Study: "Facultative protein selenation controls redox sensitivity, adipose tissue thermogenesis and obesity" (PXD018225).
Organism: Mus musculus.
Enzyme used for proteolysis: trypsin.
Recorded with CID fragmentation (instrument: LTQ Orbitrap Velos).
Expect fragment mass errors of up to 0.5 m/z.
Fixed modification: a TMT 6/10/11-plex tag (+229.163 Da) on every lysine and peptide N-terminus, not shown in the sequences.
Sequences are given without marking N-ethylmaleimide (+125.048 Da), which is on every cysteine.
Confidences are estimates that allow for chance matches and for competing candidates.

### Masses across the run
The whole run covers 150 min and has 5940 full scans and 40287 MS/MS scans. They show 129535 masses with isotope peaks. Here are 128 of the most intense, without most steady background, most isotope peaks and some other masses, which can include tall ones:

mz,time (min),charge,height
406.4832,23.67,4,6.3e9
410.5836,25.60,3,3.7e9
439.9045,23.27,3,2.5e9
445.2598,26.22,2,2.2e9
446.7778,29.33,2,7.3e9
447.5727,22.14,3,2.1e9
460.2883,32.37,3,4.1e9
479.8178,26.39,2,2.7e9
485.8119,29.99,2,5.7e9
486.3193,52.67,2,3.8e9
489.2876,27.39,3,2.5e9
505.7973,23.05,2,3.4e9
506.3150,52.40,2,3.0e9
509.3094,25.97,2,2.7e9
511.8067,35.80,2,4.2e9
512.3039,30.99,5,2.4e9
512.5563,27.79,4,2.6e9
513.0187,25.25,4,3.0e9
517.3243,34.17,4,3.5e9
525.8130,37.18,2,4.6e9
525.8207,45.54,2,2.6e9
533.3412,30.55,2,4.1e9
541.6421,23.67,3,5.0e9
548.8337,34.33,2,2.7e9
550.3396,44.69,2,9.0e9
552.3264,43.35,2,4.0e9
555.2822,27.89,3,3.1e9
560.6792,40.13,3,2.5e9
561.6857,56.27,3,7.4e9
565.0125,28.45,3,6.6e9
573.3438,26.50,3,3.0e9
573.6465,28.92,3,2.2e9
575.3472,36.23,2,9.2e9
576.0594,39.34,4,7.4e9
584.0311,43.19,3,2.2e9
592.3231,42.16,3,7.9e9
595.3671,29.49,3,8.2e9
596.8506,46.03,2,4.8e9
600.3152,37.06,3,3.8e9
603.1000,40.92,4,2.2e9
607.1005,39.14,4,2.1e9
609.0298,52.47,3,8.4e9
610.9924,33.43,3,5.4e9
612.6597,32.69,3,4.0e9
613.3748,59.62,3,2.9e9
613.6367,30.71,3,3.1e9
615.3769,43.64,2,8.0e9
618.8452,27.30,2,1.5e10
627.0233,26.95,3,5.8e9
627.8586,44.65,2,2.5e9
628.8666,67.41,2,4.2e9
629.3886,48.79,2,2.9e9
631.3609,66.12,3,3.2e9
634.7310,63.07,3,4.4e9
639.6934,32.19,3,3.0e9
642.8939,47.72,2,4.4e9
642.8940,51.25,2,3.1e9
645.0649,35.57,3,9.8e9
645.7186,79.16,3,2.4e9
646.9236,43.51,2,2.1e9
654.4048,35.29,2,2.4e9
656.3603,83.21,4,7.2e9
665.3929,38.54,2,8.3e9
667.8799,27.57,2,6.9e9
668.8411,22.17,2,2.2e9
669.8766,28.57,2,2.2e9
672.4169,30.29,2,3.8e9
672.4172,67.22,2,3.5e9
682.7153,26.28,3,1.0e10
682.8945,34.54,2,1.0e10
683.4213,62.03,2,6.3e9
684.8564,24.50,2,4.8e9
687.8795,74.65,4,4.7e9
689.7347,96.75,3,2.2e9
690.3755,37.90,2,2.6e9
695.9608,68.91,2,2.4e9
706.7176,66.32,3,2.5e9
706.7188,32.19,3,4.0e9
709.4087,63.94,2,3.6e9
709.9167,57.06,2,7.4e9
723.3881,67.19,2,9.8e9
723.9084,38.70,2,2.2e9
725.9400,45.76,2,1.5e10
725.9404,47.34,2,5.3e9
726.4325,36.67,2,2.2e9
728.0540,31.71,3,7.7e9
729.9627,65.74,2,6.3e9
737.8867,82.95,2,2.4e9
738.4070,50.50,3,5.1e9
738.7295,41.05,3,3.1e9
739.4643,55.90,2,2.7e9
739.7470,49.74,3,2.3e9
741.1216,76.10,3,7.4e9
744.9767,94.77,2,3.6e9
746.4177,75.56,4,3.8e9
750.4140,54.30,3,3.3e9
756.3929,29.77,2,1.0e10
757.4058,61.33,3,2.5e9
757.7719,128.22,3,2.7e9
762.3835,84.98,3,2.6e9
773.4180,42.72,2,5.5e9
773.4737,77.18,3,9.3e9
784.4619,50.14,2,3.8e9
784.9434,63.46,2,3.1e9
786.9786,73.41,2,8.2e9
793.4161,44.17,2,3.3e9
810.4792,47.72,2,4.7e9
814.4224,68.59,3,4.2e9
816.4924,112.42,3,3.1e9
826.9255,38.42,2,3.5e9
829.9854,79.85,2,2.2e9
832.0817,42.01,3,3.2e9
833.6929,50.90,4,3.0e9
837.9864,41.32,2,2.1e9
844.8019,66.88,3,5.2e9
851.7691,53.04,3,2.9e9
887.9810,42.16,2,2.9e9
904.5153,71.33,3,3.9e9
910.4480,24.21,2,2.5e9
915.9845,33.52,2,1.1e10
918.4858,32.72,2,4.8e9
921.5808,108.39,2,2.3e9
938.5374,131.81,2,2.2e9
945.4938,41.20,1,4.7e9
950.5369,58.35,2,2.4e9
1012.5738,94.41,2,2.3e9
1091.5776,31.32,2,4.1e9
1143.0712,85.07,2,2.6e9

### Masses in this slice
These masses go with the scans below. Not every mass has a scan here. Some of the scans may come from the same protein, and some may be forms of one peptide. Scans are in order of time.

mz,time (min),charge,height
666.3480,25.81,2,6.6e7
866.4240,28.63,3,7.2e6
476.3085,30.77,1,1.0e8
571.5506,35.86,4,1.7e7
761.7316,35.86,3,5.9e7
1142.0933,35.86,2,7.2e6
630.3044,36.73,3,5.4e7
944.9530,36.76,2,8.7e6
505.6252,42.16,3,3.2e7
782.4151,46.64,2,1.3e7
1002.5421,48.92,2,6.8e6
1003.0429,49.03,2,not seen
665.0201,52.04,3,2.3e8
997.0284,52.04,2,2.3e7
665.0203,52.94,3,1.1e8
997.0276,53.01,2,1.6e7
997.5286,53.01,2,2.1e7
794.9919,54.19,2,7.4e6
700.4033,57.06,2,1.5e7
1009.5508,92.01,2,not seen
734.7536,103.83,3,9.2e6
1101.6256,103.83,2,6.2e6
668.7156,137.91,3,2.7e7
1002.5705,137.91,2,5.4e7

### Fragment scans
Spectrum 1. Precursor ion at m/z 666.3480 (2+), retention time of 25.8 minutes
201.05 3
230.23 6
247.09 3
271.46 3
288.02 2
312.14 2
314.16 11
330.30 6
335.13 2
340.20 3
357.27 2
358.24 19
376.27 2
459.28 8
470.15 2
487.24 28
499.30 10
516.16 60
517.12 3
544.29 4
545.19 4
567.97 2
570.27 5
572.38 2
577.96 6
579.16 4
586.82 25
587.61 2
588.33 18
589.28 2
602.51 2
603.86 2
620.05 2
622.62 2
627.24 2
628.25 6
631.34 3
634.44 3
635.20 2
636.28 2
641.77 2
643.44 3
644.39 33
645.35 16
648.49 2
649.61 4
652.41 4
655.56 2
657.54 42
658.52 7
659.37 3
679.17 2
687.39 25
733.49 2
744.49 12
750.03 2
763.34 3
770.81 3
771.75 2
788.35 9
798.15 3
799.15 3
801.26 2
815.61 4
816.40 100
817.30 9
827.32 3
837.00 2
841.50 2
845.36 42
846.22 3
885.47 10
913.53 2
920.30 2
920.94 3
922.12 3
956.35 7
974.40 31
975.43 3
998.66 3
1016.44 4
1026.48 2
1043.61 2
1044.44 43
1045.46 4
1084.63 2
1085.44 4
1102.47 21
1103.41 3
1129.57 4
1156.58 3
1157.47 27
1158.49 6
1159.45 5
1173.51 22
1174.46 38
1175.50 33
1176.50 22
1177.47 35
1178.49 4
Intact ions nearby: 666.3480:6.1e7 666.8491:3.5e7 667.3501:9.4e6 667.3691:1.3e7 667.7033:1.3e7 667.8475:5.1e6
Assignment: QETVECLR
Assignment confidence: confident, 99%
Alternatives: none found
Protein: Calcium/calmodulin-dependent protein kinase type II subunit gamma (Camk2g, Q923T9)
Identified fragments:
* 516.16 = y3+
* 744.49 = y5+
* 845.36 = y6+
* 974.40 = y7+
* 358.24 = b1+
* 487.24 = b2+
* 588.33 = b3+
* 687.39 = b4+
* 816.40 = b5+
* 1044.44 = b6+
* 1157.47 = b7+
* 499.30 = y3-NH3+
* 627.24 = y4-H2O+
* 628.25 = y4-NH3+
* 314.16 = y4-H2O++
* 827.32 = y6-H2O+
* 956.35 = y7-H2O+
* 570.27 = b3-H2O+
* 1026.48 = b6-H2O+
* 330.30 = a1+
* 459.28 = a2+
* 1016.44 = a6+
* 1129.57 = a7+
* 657.54 = parent-H2O++
* 517.12 = y3+ 13C
* 589.28 = b3+ 13C
* 817.30 = b5+ 13C
* 846.22 = y6+ 13C
* 975.43 = y7+ 13C
* 1045.46 = b6+ 13C
* 1158.49 = b7+ 13C

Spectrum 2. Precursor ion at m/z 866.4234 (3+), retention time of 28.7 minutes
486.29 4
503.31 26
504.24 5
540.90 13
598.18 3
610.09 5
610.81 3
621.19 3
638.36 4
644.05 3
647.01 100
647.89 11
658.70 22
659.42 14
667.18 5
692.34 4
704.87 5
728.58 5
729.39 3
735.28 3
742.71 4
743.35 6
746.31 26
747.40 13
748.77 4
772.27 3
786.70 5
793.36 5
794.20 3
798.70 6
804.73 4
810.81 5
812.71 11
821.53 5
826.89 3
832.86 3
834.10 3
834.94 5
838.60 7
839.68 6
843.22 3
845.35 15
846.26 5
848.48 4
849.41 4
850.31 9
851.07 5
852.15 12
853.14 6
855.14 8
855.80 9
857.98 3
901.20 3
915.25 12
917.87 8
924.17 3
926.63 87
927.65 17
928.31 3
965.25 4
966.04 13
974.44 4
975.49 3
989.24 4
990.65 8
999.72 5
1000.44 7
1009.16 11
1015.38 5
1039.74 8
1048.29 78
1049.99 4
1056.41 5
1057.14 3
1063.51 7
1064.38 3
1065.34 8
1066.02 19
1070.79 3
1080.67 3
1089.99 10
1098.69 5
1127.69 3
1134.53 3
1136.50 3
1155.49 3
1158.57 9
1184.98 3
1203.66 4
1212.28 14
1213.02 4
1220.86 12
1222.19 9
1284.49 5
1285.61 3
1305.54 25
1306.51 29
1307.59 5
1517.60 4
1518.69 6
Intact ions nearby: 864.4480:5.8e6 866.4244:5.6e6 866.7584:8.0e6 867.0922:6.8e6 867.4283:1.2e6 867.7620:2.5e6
Assignment: NNYATMRPDSTE[Methyl]IDQDTINR
Assignment confidence: likely, 80%
Alternatives: something else (unlikely, 20%)
Protein: Collagen alpha-2(VI) chain (Col6a2, Q02788), if the peptide is right
Identified fragments:
* 503.31 = y4+
* 746.31 = y6+
* 974.44 = y8+
* 1305.54 = y11+
* 1517.60 = y13+
* 621.19 = b3+
* 692.34 = b4+
* 793.36 = b5+
* 540.90 = b7++
* 647.01 = b9++
* 812.71 = b12++
* 926.63 = b14++
* 990.65 = b15++
* 1048.29 = b16++
* 1212.28 = b19++
* 917.87 = b14-NH3++ or b14-H2O++
* 1089.99 = b17-NH3++ or b17-H2O++
* 504.24 = y4+ 13C
* 747.40 = y6+ 13C
* 794.20 = b5+ 13C
* 975.49 = y8+ 13C

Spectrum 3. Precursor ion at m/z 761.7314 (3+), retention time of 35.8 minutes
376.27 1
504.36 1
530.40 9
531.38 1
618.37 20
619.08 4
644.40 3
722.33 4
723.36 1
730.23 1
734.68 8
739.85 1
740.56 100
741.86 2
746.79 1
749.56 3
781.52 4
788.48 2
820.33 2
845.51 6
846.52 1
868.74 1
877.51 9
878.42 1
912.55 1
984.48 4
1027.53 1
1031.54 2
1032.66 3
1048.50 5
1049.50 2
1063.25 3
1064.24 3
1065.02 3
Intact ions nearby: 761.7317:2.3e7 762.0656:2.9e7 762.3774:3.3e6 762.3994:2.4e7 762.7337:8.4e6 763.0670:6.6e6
Assignment: TEFDREIDM[Oxidation]GSLNPGK
Assignment confidence: confident, 99%
Alternatives: none found
Protein: Hexokinase-2 (Hk2, O08528)
Identified fragments:
* 530.40 = y3+
* 644.40 = y4+
* 1048.50 = y8+
* 781.52 = y12++
* 722.33 = b4+
* 618.37 = b8++
* 820.33 = b12++
* 877.51 = b13++
* 740.56 = y5-NH3+
* 531.38 = y3+ 13C
* 723.36 = b4+ 13C
* 1049.50 = y8+ 13C

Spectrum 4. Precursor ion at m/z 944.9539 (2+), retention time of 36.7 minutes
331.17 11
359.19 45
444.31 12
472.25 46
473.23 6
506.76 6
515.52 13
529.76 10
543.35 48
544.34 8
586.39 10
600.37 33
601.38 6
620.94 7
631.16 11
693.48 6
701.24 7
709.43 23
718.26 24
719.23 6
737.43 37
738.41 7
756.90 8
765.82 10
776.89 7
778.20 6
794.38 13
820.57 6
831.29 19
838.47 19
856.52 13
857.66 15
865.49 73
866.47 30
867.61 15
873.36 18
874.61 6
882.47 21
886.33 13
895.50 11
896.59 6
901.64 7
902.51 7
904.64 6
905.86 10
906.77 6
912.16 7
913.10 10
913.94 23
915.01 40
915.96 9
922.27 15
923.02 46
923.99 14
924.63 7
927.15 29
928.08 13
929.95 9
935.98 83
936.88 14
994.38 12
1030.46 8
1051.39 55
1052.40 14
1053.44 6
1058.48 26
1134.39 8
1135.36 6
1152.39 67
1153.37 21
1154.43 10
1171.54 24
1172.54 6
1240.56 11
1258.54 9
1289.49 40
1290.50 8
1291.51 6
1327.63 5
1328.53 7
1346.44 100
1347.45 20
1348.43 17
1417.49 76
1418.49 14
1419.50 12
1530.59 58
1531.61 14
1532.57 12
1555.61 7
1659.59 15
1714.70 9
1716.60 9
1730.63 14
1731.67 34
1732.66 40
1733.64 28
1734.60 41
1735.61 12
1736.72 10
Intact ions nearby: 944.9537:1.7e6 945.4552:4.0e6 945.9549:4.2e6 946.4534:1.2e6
Assignment: ELAGHTGYLSCCR
Assignment confidence: confident, 99%
Alternatives: none found
Protein: Guanine nucleotide-binding protein G(I)/G(S)/G(T) subunit beta-1 (Gnb1, P62874)
Identified fragments:
* 631.16 = y3+
* 718.26 = y4+
* 831.29 = y5+
* 994.38 = y6+
* 1051.39 = y7+
* 1152.39 = y8+
* 1289.49 = y9+
* 1346.44 = y10+
* 1417.49 = y11+
* 1530.59 = y12+
* 765.82 = y12++
* 359.19 = b1+
* 472.25 = b2+
* 543.35 = b3+
* 600.37 = b4+
* 737.43 = b5+
* 838.47 = b6+
* 895.50 = b7+
* 1058.48 = b8+
* 529.76 = b8++
* 1171.54 = b9+
* 586.39 = b9++
* 1258.54 = b10+
* 1714.70 = b12+
* 701.24 = y4-NH3+
* 1134.39 = y8-H2O+
* 1328.53 = y10-H2O+
* 756.90 = y12-H2O++
* 1240.56 = b10-H2O+
* 331.17 = a1+
* 444.31 = a2+
* 1030.46 = a8+
* 709.43 = y11++ or a5+
* 935.98 = parent-H2O++
* 473.23 = b2+ 13C
* 544.34 = b3+ 13C
* 601.38 = b4+ 13C
* 719.23 = y4+ 13C
* 738.41 = b5+ 13C
* 896.59 = b7+ 13C
* 1052.40 = y7+ 13C
* 1153.37 = y8+ 13C
* 1172.54 = b9+ 13C
* 1290.50 = y9+ 13C
* 1347.45 = y10+ 13C
* 1418.49 = y11+ 13C
* 1531.61 = y12+ 13C

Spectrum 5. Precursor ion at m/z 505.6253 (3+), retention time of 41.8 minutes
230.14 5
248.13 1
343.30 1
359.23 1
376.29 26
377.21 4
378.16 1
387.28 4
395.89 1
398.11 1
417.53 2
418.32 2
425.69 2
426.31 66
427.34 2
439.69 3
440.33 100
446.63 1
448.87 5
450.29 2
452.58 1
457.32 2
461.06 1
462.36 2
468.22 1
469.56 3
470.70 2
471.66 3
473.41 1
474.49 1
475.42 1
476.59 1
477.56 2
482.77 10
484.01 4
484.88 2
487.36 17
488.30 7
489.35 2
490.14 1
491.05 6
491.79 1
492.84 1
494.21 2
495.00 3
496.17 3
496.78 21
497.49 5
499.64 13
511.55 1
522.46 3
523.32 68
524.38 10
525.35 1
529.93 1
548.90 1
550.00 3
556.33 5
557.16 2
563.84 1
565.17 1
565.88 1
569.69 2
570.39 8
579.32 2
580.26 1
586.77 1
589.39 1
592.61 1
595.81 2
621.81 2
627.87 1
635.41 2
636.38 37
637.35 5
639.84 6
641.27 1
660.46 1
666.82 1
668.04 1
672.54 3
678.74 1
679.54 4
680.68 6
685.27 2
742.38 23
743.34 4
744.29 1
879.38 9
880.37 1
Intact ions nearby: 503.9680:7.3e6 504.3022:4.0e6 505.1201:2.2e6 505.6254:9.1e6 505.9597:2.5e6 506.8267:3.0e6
Assignment: INCGHLFK
Assignment confidence: confident, 99%
Alternatives: none found
Protein: Regulator of microtubule dynamics protein 2 (Rmdn2, Q8BSE0)
Identified fragments:
* 376.29 = y1+
* 523.32 = y2+
* 636.38 = y3+
* 387.28 = y4++
* 742.38 = b4+
* 879.38 = b5+
* 440.33 = b5++
* 496.78 = b6++
* 570.39 = b7++
* 499.64 = parent-H2O+++
* 377.21 = y1+ 13C
* 524.38 = y2+ 13C
* 637.35 = y3+ 13C
* 743.34 = b4+ 13C
* 880.37 = b5+ 13C

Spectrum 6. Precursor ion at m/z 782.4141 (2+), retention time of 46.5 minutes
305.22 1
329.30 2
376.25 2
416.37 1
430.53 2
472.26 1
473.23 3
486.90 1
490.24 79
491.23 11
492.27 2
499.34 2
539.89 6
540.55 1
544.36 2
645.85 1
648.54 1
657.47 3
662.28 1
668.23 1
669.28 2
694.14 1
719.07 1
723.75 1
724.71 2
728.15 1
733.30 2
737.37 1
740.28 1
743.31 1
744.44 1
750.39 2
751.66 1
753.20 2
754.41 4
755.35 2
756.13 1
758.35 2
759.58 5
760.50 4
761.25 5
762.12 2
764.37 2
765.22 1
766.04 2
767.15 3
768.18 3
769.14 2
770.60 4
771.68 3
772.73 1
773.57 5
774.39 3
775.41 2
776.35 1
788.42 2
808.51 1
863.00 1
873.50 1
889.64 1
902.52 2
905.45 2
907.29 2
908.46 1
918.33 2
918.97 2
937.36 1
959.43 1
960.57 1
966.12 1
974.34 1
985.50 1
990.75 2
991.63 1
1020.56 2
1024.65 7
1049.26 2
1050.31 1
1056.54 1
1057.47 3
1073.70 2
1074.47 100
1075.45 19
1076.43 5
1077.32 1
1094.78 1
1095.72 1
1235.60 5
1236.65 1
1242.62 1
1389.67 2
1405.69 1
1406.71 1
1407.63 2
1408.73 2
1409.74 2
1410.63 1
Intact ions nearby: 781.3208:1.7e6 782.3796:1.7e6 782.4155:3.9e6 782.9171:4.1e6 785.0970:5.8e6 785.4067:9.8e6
Assignment: VSQLMNGDPAFR
Assignment confidence: confident, 99%
Alternatives: none found
Protein: Isoform 3 of Kinesin-like protein KIF1B (Kif1b, Q60575-3)
Identified fragments:
* 490.24 = y4+
* 1235.60 = y11+
* 657.47 = b4+
* 1074.47 = b8+
* 1389.67 = b11+
* 473.23 = y4-NH3+
* 1057.47 = b8-NH3+
* 773.57 = parent-H2O++
* 491.23 = y4+ 13C
* 1075.45 = b8+ 13C
* 1236.65 = y11+ 13C

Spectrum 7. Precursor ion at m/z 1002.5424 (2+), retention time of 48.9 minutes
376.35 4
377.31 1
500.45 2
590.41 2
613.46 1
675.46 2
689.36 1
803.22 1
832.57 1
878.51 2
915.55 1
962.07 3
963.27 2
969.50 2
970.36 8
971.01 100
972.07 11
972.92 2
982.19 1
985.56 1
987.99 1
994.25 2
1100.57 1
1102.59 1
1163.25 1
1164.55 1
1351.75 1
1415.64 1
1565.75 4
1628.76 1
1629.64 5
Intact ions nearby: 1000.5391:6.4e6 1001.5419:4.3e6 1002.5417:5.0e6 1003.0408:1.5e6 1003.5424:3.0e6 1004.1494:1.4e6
Assignment: AAQLCGAGM[Oxidation]AAVVDK
Assignment confidence: probable, 90%
Alternatives: none found
Protein: Hexokinase-2 (Hk2, O08528)
Identified fragments:
* 376.35 = y1+
* 590.41 = y3+
* 613.46 = b4+
* 969.50 = b7+
* 377.31 = y1+ 13C

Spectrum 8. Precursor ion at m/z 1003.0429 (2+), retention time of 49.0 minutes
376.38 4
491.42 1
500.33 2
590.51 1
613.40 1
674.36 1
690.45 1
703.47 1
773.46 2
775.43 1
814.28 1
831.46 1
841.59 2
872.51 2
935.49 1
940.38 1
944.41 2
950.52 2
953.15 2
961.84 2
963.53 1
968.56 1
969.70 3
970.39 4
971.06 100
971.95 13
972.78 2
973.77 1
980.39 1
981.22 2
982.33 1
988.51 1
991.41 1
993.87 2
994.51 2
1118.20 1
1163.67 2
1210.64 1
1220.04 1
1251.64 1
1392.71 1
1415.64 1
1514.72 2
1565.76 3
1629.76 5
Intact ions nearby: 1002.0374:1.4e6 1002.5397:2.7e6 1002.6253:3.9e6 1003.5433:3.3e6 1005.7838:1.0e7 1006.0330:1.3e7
Assignment: AAQLCGAGM[Oxidation]AAVVDK isolated at M+1
Assignment confidence: probable, 90%
Alternatives: none found
Protein: Hexokinase-2 (Hk2, O08528)
Identified fragments:
* 376.38 = y1+
* 969.70 = b7+

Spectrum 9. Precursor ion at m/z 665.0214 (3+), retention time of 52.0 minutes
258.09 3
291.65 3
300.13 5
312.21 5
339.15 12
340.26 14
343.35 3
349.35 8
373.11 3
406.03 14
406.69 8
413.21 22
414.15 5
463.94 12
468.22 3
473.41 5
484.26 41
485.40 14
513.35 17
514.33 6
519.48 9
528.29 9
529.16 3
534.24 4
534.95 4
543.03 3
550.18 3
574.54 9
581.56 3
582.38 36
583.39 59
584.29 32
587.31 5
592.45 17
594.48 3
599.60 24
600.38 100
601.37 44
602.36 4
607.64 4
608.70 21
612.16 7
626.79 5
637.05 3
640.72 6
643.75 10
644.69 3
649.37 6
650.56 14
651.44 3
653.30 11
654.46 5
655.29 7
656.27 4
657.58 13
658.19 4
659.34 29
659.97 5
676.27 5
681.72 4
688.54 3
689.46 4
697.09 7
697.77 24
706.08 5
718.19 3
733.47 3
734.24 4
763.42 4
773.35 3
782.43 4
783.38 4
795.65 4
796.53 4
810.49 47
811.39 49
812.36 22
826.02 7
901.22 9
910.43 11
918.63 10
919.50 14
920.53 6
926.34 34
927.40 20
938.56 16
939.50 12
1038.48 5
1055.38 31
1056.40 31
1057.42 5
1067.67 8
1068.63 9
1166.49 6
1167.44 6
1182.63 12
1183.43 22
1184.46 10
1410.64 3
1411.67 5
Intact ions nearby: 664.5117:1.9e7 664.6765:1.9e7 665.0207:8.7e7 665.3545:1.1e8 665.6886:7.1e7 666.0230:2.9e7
Assignment: LGLSPLQEDCVATHR
Assignment confidence: confident, 99%
Alternatives: none found
Protein: Hexokinase-2 (Hk2, O08528)
Identified fragments:
* 312.21 = y2+
* 413.21 = y3+
* 484.26 = y4+
* 583.39 = y5+
* 811.39 = y6+
* 406.69 = y6++
* 926.34 = y7+
* 463.94 = y7++
* 1055.38 = y8+
* 528.29 = y8++
* 1183.43 = y9+
* 592.45 = y9++
* 697.77 = y11++
* 826.02 = y14++
* 343.35 = b1+
* 513.35 = b3+
* 600.38 = b4+
* 810.49 = b6+
* 938.56 = b7+
* 1067.67 = b8+
* 1182.63 = b9+
* 1410.64 = b10+
* 910.43 = b14++
* 1166.49 = y9-NH3+
* 582.38 = b4-H2O+
* 659.34 = parent-H2O+++
* 414.15 = y3+ 13C
* 485.40 = y4+ 13C
* 514.33 = b3+ 13C
* 601.37 = b4+ 13C
* 812.36 = y6+ 13C
* 927.40 = y7+ 13C
* 939.50 = b7+ 13C
* 1184.46 = y9+ 13C

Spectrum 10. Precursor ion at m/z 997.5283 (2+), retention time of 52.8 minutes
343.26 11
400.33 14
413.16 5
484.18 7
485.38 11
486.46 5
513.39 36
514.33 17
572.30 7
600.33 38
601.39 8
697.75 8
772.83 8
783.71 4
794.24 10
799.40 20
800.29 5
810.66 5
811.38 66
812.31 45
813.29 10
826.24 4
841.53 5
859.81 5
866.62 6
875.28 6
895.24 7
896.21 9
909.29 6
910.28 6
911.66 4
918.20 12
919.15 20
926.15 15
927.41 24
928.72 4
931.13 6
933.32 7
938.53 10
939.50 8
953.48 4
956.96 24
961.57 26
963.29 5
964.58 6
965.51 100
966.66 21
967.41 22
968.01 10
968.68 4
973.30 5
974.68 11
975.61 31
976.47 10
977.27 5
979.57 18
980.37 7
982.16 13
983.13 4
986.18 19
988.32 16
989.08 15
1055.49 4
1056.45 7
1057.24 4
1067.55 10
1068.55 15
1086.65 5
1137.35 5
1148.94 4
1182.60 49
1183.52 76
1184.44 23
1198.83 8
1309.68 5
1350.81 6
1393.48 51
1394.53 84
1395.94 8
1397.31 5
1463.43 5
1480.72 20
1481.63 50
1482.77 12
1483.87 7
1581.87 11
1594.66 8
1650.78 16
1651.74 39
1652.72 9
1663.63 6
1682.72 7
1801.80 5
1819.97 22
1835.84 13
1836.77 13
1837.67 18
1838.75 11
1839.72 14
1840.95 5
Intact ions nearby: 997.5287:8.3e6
Assignment: LGLSPLQEDCVATHR isolated at M+1
Assignment confidence: likely, 65%
Alternatives: LGLSPLQ[Deamidated]EDCVATHR (unlikely, 30%)
The extra dalton could be deamidation or an isotope peak.
Protein: Hexokinase-2 (Hk2, O08528)
Identified fragments (first sequence):
* 413.16 = y3+
* 484.18 = y4+
* 811.38 = y6+
* 1055.49 = y8+
* 1183.52 = y9+
* 1393.48 = y11+
* 1480.72 = y12+
* 1650.78 = y14+
* 343.26 = b1+
* 400.33 = b2+
* 513.39 = b3+
* 600.33 = b4+
* 810.66 = b6+
* 938.53 = b7+
* 1067.55 = b8+
* 1182.60 = b9+
* 909.29 = y7-NH3+
* 1801.80 = b14-NH3+
* 485.38 = a3+
* 572.30 = a4+
* 988.32 = parent-H2O++
* 514.33 = b3+ 13C
* 601.39 = b4+ 13C
* 812.31 = y6+ 13C
* 939.50 = b7+ 13C
* 1184.44 = y9+ 13C

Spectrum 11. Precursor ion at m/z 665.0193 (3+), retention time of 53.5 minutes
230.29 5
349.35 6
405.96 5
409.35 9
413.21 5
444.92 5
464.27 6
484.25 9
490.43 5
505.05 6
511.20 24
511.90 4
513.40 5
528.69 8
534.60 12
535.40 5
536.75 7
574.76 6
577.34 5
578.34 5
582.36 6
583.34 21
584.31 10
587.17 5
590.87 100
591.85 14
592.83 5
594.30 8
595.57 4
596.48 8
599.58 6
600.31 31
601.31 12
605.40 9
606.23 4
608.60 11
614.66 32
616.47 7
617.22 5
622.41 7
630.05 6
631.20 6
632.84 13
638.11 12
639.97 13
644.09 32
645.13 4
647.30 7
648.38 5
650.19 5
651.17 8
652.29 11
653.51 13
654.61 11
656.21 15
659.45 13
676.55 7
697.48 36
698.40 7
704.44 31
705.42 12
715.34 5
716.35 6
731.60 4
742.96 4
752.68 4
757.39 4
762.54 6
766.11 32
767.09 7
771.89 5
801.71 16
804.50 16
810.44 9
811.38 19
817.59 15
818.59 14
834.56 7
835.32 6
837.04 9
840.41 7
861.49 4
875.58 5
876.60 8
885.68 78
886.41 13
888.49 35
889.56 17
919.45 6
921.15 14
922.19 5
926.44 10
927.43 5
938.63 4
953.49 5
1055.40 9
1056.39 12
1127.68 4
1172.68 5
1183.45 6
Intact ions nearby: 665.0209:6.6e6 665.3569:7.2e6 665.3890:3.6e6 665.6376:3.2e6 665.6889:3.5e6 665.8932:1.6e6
Same precursor as scan 9, but 2 min later. Shared peaks include scan 9's y3+, y4+, y5+, y6+, y7+, y8+, y8++ and y9+.
Assignment: LGLSPLQEDCVATHR
Assignment confidence: confident, 99%
Alternatives: none found
Protein: Hexokinase-2 (Hk2, O08528)
Identified fragments:
* 413.21 = y3+
* 484.25 = y4+
* 583.34 = y5+
* 811.38 = y6+
* 926.44 = y7+
* 1055.40 = y8+
* 528.69 = y8++
* 1183.45 = y9+
* 513.40 = b3+
* 600.31 = b4+
* 810.44 = b6+
* 938.63 = b7+
* 534.60 = b8++
* 639.97 = y10-H2O++
* 582.36 = b4-H2O+
* 697.48 = b5+ or y11++
* 584.31 = y5+ 13C
* 601.31 = b4+ 13C
* 927.43 = y7+ 13C

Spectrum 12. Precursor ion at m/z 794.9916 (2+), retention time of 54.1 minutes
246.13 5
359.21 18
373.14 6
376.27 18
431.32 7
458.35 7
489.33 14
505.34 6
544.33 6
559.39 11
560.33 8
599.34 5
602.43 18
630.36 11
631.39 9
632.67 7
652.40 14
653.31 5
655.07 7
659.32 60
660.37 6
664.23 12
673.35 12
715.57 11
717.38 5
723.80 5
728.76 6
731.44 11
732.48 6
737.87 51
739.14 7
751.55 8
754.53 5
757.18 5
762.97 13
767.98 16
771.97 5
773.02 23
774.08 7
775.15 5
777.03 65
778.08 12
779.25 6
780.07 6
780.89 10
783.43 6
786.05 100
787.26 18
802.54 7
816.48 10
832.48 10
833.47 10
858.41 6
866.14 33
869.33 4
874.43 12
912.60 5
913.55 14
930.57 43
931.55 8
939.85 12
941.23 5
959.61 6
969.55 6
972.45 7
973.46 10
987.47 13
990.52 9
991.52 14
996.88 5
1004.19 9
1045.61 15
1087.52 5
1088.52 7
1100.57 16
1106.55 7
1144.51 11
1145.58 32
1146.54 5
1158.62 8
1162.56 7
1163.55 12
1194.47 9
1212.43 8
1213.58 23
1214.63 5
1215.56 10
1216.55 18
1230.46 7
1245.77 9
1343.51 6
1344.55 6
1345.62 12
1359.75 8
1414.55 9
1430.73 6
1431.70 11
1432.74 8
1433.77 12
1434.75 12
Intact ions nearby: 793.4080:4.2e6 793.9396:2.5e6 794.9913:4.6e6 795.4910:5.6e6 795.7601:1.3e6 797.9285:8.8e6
Assignment: NSLDQSILLK
Assignment confidence: confident, 99%
Alternatives: none found
Protein: Hexokinase-2 (Hk2, O08528)
Identified fragments:
* 376.27 = y1+
* 489.33 = y2+
* 602.43 = y3+
* 715.57 = y4+
* 802.54 = y5+
* 930.57 = y6+
* 1045.61 = y7+
* 1158.62 = y8+
* 1245.77 = y9+
* 431.32 = b2+
* 544.33 = b3+
* 659.32 = b4+
* 874.43 = b6+
* 987.47 = b7+
* 1100.57 = b8+
* 1213.58 = b9+
* 359.21 = y1-NH3+
* 912.60 = y6-H2O+
* 913.55 = y6-NH3+
* 969.55 = b7-H2O+
* 786.05 = parent-H2O++
* 660.37 = b4+ 13C
* 931.55 = y6+ 13C
* 1214.63 = b9+ 13C

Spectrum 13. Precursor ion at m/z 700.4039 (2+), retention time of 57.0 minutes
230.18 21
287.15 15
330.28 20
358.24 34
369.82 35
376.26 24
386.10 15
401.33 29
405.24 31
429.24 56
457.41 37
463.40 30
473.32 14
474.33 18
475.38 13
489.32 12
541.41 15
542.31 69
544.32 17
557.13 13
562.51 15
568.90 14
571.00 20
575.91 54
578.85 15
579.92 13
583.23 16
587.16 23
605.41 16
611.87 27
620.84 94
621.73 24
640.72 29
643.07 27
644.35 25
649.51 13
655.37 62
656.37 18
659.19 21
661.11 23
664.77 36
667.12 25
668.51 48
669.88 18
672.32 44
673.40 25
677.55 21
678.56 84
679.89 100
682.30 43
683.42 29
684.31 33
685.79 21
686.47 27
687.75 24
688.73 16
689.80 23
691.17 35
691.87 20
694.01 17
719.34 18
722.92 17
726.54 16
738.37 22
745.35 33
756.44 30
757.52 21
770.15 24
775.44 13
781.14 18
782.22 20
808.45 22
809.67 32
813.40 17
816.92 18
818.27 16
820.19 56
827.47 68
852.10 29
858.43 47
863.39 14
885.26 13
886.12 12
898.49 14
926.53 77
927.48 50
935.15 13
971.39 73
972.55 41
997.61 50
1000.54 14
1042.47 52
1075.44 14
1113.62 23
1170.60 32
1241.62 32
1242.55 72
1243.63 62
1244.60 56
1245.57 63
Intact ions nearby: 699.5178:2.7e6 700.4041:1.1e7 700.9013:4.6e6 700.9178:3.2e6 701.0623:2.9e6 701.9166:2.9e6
Assignment: GAALITAVACR
Assignment confidence: confident, 99%
Alternatives: none found
Protein: Hexokinase-2 (Hk2, O08528)
Identified fragments:
* 644.35 = y5+
* 745.35 = y6+
* 858.43 = y7+
* 971.39 = y8+
* 1042.47 = y9+
* 1113.62 = y10+
* 287.15 = b1+
* 358.24 = b2+
* 429.24 = b3+
* 542.31 = b4+
* 655.37 = b5+
* 756.44 = b6+
* 827.47 = b7+
* 926.53 = b8+
* 997.61 = b9+
* 386.10 = y2-NH3+
* 738.37 = b6-H2O+
* 330.28 = a2+
* 691.17 = parent-H2O++
* 656.37 = b5+ 13C
* 927.48 = b8+ 13C
* 972.55 = y8+ 13C

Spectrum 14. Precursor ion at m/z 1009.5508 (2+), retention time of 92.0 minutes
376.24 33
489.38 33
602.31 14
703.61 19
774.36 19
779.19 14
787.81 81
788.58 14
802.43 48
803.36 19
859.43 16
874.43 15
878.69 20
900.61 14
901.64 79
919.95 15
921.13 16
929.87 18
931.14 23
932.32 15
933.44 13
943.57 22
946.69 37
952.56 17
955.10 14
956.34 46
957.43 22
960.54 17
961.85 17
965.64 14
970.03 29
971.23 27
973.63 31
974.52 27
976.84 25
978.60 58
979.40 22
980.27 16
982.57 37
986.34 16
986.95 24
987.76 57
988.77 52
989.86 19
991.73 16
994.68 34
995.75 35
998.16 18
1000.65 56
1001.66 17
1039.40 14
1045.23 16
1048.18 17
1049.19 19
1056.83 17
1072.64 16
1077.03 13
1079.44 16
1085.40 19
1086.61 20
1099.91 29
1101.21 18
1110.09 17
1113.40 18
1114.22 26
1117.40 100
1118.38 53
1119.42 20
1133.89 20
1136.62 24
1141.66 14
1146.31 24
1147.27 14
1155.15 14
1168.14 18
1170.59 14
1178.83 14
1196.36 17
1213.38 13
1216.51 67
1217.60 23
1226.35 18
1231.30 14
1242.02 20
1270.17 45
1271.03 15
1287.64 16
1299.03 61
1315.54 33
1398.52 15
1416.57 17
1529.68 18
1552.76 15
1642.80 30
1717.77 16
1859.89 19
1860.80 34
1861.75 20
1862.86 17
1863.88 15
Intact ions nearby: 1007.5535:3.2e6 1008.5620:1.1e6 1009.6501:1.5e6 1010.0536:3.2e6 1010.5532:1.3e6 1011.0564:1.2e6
Assignment: unidentified

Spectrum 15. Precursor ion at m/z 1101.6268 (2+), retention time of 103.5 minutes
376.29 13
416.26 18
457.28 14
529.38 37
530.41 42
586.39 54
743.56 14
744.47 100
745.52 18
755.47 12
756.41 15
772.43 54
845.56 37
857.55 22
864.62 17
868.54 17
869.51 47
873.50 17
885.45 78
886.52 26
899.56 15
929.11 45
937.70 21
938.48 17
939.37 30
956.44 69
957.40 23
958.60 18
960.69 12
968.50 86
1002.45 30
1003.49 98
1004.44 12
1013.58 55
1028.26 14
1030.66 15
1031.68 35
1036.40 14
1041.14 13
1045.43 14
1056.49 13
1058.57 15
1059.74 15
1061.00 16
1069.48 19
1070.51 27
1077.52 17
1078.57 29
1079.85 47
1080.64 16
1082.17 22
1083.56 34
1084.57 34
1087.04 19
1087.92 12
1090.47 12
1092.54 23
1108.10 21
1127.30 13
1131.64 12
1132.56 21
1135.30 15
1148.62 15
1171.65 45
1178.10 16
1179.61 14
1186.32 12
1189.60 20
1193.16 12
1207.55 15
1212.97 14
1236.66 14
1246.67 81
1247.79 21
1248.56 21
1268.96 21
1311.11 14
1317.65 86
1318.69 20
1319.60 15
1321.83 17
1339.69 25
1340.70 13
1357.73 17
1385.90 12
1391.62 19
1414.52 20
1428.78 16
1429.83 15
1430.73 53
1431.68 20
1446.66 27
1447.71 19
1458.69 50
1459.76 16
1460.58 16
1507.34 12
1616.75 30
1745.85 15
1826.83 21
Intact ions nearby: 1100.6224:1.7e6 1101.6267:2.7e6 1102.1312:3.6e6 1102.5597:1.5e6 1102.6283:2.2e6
Assignment: NLEWIAGGTWTPSALK
Assignment confidence: confident, 99%
Alternatives: none found
Protein: Collagen alpha-2(VI) chain (Col6a2, Q02788)
Identified fragments:
* 376.29 = y1+
* 744.47 = y5+
* 845.56 = y6+
* 1031.68 = y7+
* 1132.56 = y8+
* 1189.60 = y9+
* 1246.67 = y10+
* 1317.65 = y11+
* 1430.73 = y12+
* 1616.75 = y13+
* 1745.85 = y14+
* 873.50 = y14++
* 457.28 = b2+
* 586.39 = b3+
* 772.43 = b4+
* 885.45 = b5+
* 956.44 = b6+
* 1013.58 = b7+
* 1070.51 = b8+
* 1171.65 = b9+
* 1357.73 = b10+
* 1458.69 = b11+
* 1826.83 = b15+
* 755.47 = b4-NH3+
* 868.54 = b5-NH3+
* 1339.69 = b10-H2O+
* 857.55 = a5+
* 1092.54 = parent-H2O++
* 745.52 = y5+ 13C
* 886.52 = b5+ 13C
* 957.40 = b6+ 13C
* 1247.79 = y10+ 13C
* 1318.69 = y11+ 13C
* 1431.68 = y12+ 13C
* 1459.76 = b11+ 13C

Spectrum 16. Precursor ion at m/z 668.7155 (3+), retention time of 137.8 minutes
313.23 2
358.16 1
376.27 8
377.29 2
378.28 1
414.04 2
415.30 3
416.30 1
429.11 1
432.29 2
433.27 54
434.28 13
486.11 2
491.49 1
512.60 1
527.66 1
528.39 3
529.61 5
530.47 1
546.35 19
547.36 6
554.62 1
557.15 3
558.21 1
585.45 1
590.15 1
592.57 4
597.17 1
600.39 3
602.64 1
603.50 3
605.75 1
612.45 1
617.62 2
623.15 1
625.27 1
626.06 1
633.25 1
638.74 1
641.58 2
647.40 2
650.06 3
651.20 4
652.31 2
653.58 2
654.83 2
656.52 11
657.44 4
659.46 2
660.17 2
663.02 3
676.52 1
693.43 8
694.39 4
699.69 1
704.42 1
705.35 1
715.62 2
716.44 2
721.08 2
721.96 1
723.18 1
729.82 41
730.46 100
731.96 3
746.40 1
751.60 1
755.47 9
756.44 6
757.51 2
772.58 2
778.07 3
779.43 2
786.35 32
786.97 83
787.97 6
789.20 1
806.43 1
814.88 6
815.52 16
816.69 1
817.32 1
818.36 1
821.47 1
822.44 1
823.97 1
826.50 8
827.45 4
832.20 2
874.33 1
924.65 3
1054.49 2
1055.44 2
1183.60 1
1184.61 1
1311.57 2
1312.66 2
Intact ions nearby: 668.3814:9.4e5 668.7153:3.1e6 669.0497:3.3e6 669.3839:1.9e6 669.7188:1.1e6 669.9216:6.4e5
Assignment: ELLAVACEQFLGK
Assignment confidence: confident, 99%
Alternatives: none found
Protein: Flotillin-2 (Flot2, Q60634)
Identified fragments:
* 376.27 = y1+
* 433.27 = y2+
* 546.35 = y3+
* 693.43 = y4+
* 755.47 = b5+
* 826.50 = b6+
* 729.82 = b10++
* 786.35 = b11++
* 415.30 = y2-H2O+
* 528.39 = y3-H2O+
* 656.52 = b9++ or b4+
* 377.29 = y1+ 13C
* 416.30 = y2-H2O+ 13C
* 434.28 = y2+ 13C
* 547.36 = y3+ 13C
* 694.39 = y4+ 13C
* 756.44 = b5+ 13C
* 827.45 = b6+ 13C

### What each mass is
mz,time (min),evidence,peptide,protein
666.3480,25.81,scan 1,QETVECLR,Camk2g
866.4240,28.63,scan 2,NNYATMRPDSTE[Methyl]IDQDTINR (uncertain),"Col6a2, if the peptide is right"
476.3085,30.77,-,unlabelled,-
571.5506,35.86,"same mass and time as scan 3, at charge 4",TEFDREIDM[Oxidation]GSLNPGK,Hk2
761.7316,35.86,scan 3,TEFDREIDM[Oxidation]GSLNPGK,Hk2
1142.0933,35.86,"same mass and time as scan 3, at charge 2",TEFDREIDM[Oxidation]GSLNPGK,Hk2
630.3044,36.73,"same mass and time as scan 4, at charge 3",ELAGHTGYLSCCR,Gnb1
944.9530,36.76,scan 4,ELAGHTGYLSCCR,Gnb1
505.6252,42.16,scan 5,INCGHLFK,Rmdn2
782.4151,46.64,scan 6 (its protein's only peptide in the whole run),VSQLMNGDPAFR,Kif1b (rests on one peptide)
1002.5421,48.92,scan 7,AAQLCGAGM[Oxidation]AAVVDK,Hk2
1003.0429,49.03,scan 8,AAQLCGAGM[Oxidation]AAVVDK isolated at M+1,Hk2
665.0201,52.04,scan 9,LGLSPLQEDCVATHR,Hk2
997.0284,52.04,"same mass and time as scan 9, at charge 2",LGLSPLQEDCVATHR,Hk2
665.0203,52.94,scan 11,LGLSPLQEDCVATHR,Hk2
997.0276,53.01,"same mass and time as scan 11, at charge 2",LGLSPLQEDCVATHR,Hk2
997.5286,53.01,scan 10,LGLSPLQEDCVATHR isolated at M+1 (uncertain),Hk2
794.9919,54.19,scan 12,NSLDQSILLK,Hk2
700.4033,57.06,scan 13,GAALITAVACR,Hk2
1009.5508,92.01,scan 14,unlabelled,-
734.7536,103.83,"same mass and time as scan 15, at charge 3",NLEWIAGGTWTPSALK,Col6a2
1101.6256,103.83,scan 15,NLEWIAGGTWTPSALK,Col6a2
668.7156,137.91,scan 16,ELLAVACEQFLGK,Flot2
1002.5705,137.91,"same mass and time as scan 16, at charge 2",ELLAVACEQFLGK,Flot2

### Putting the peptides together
- Scans 3, 7, 8, 9, 10, 11, 12 and 13: 5 peptides of Hexokinase-2 (Hk2, O08528). These scans cover residues 275-290, 359-373, 609-618, 830-844 and 900-910 of its 917 residues.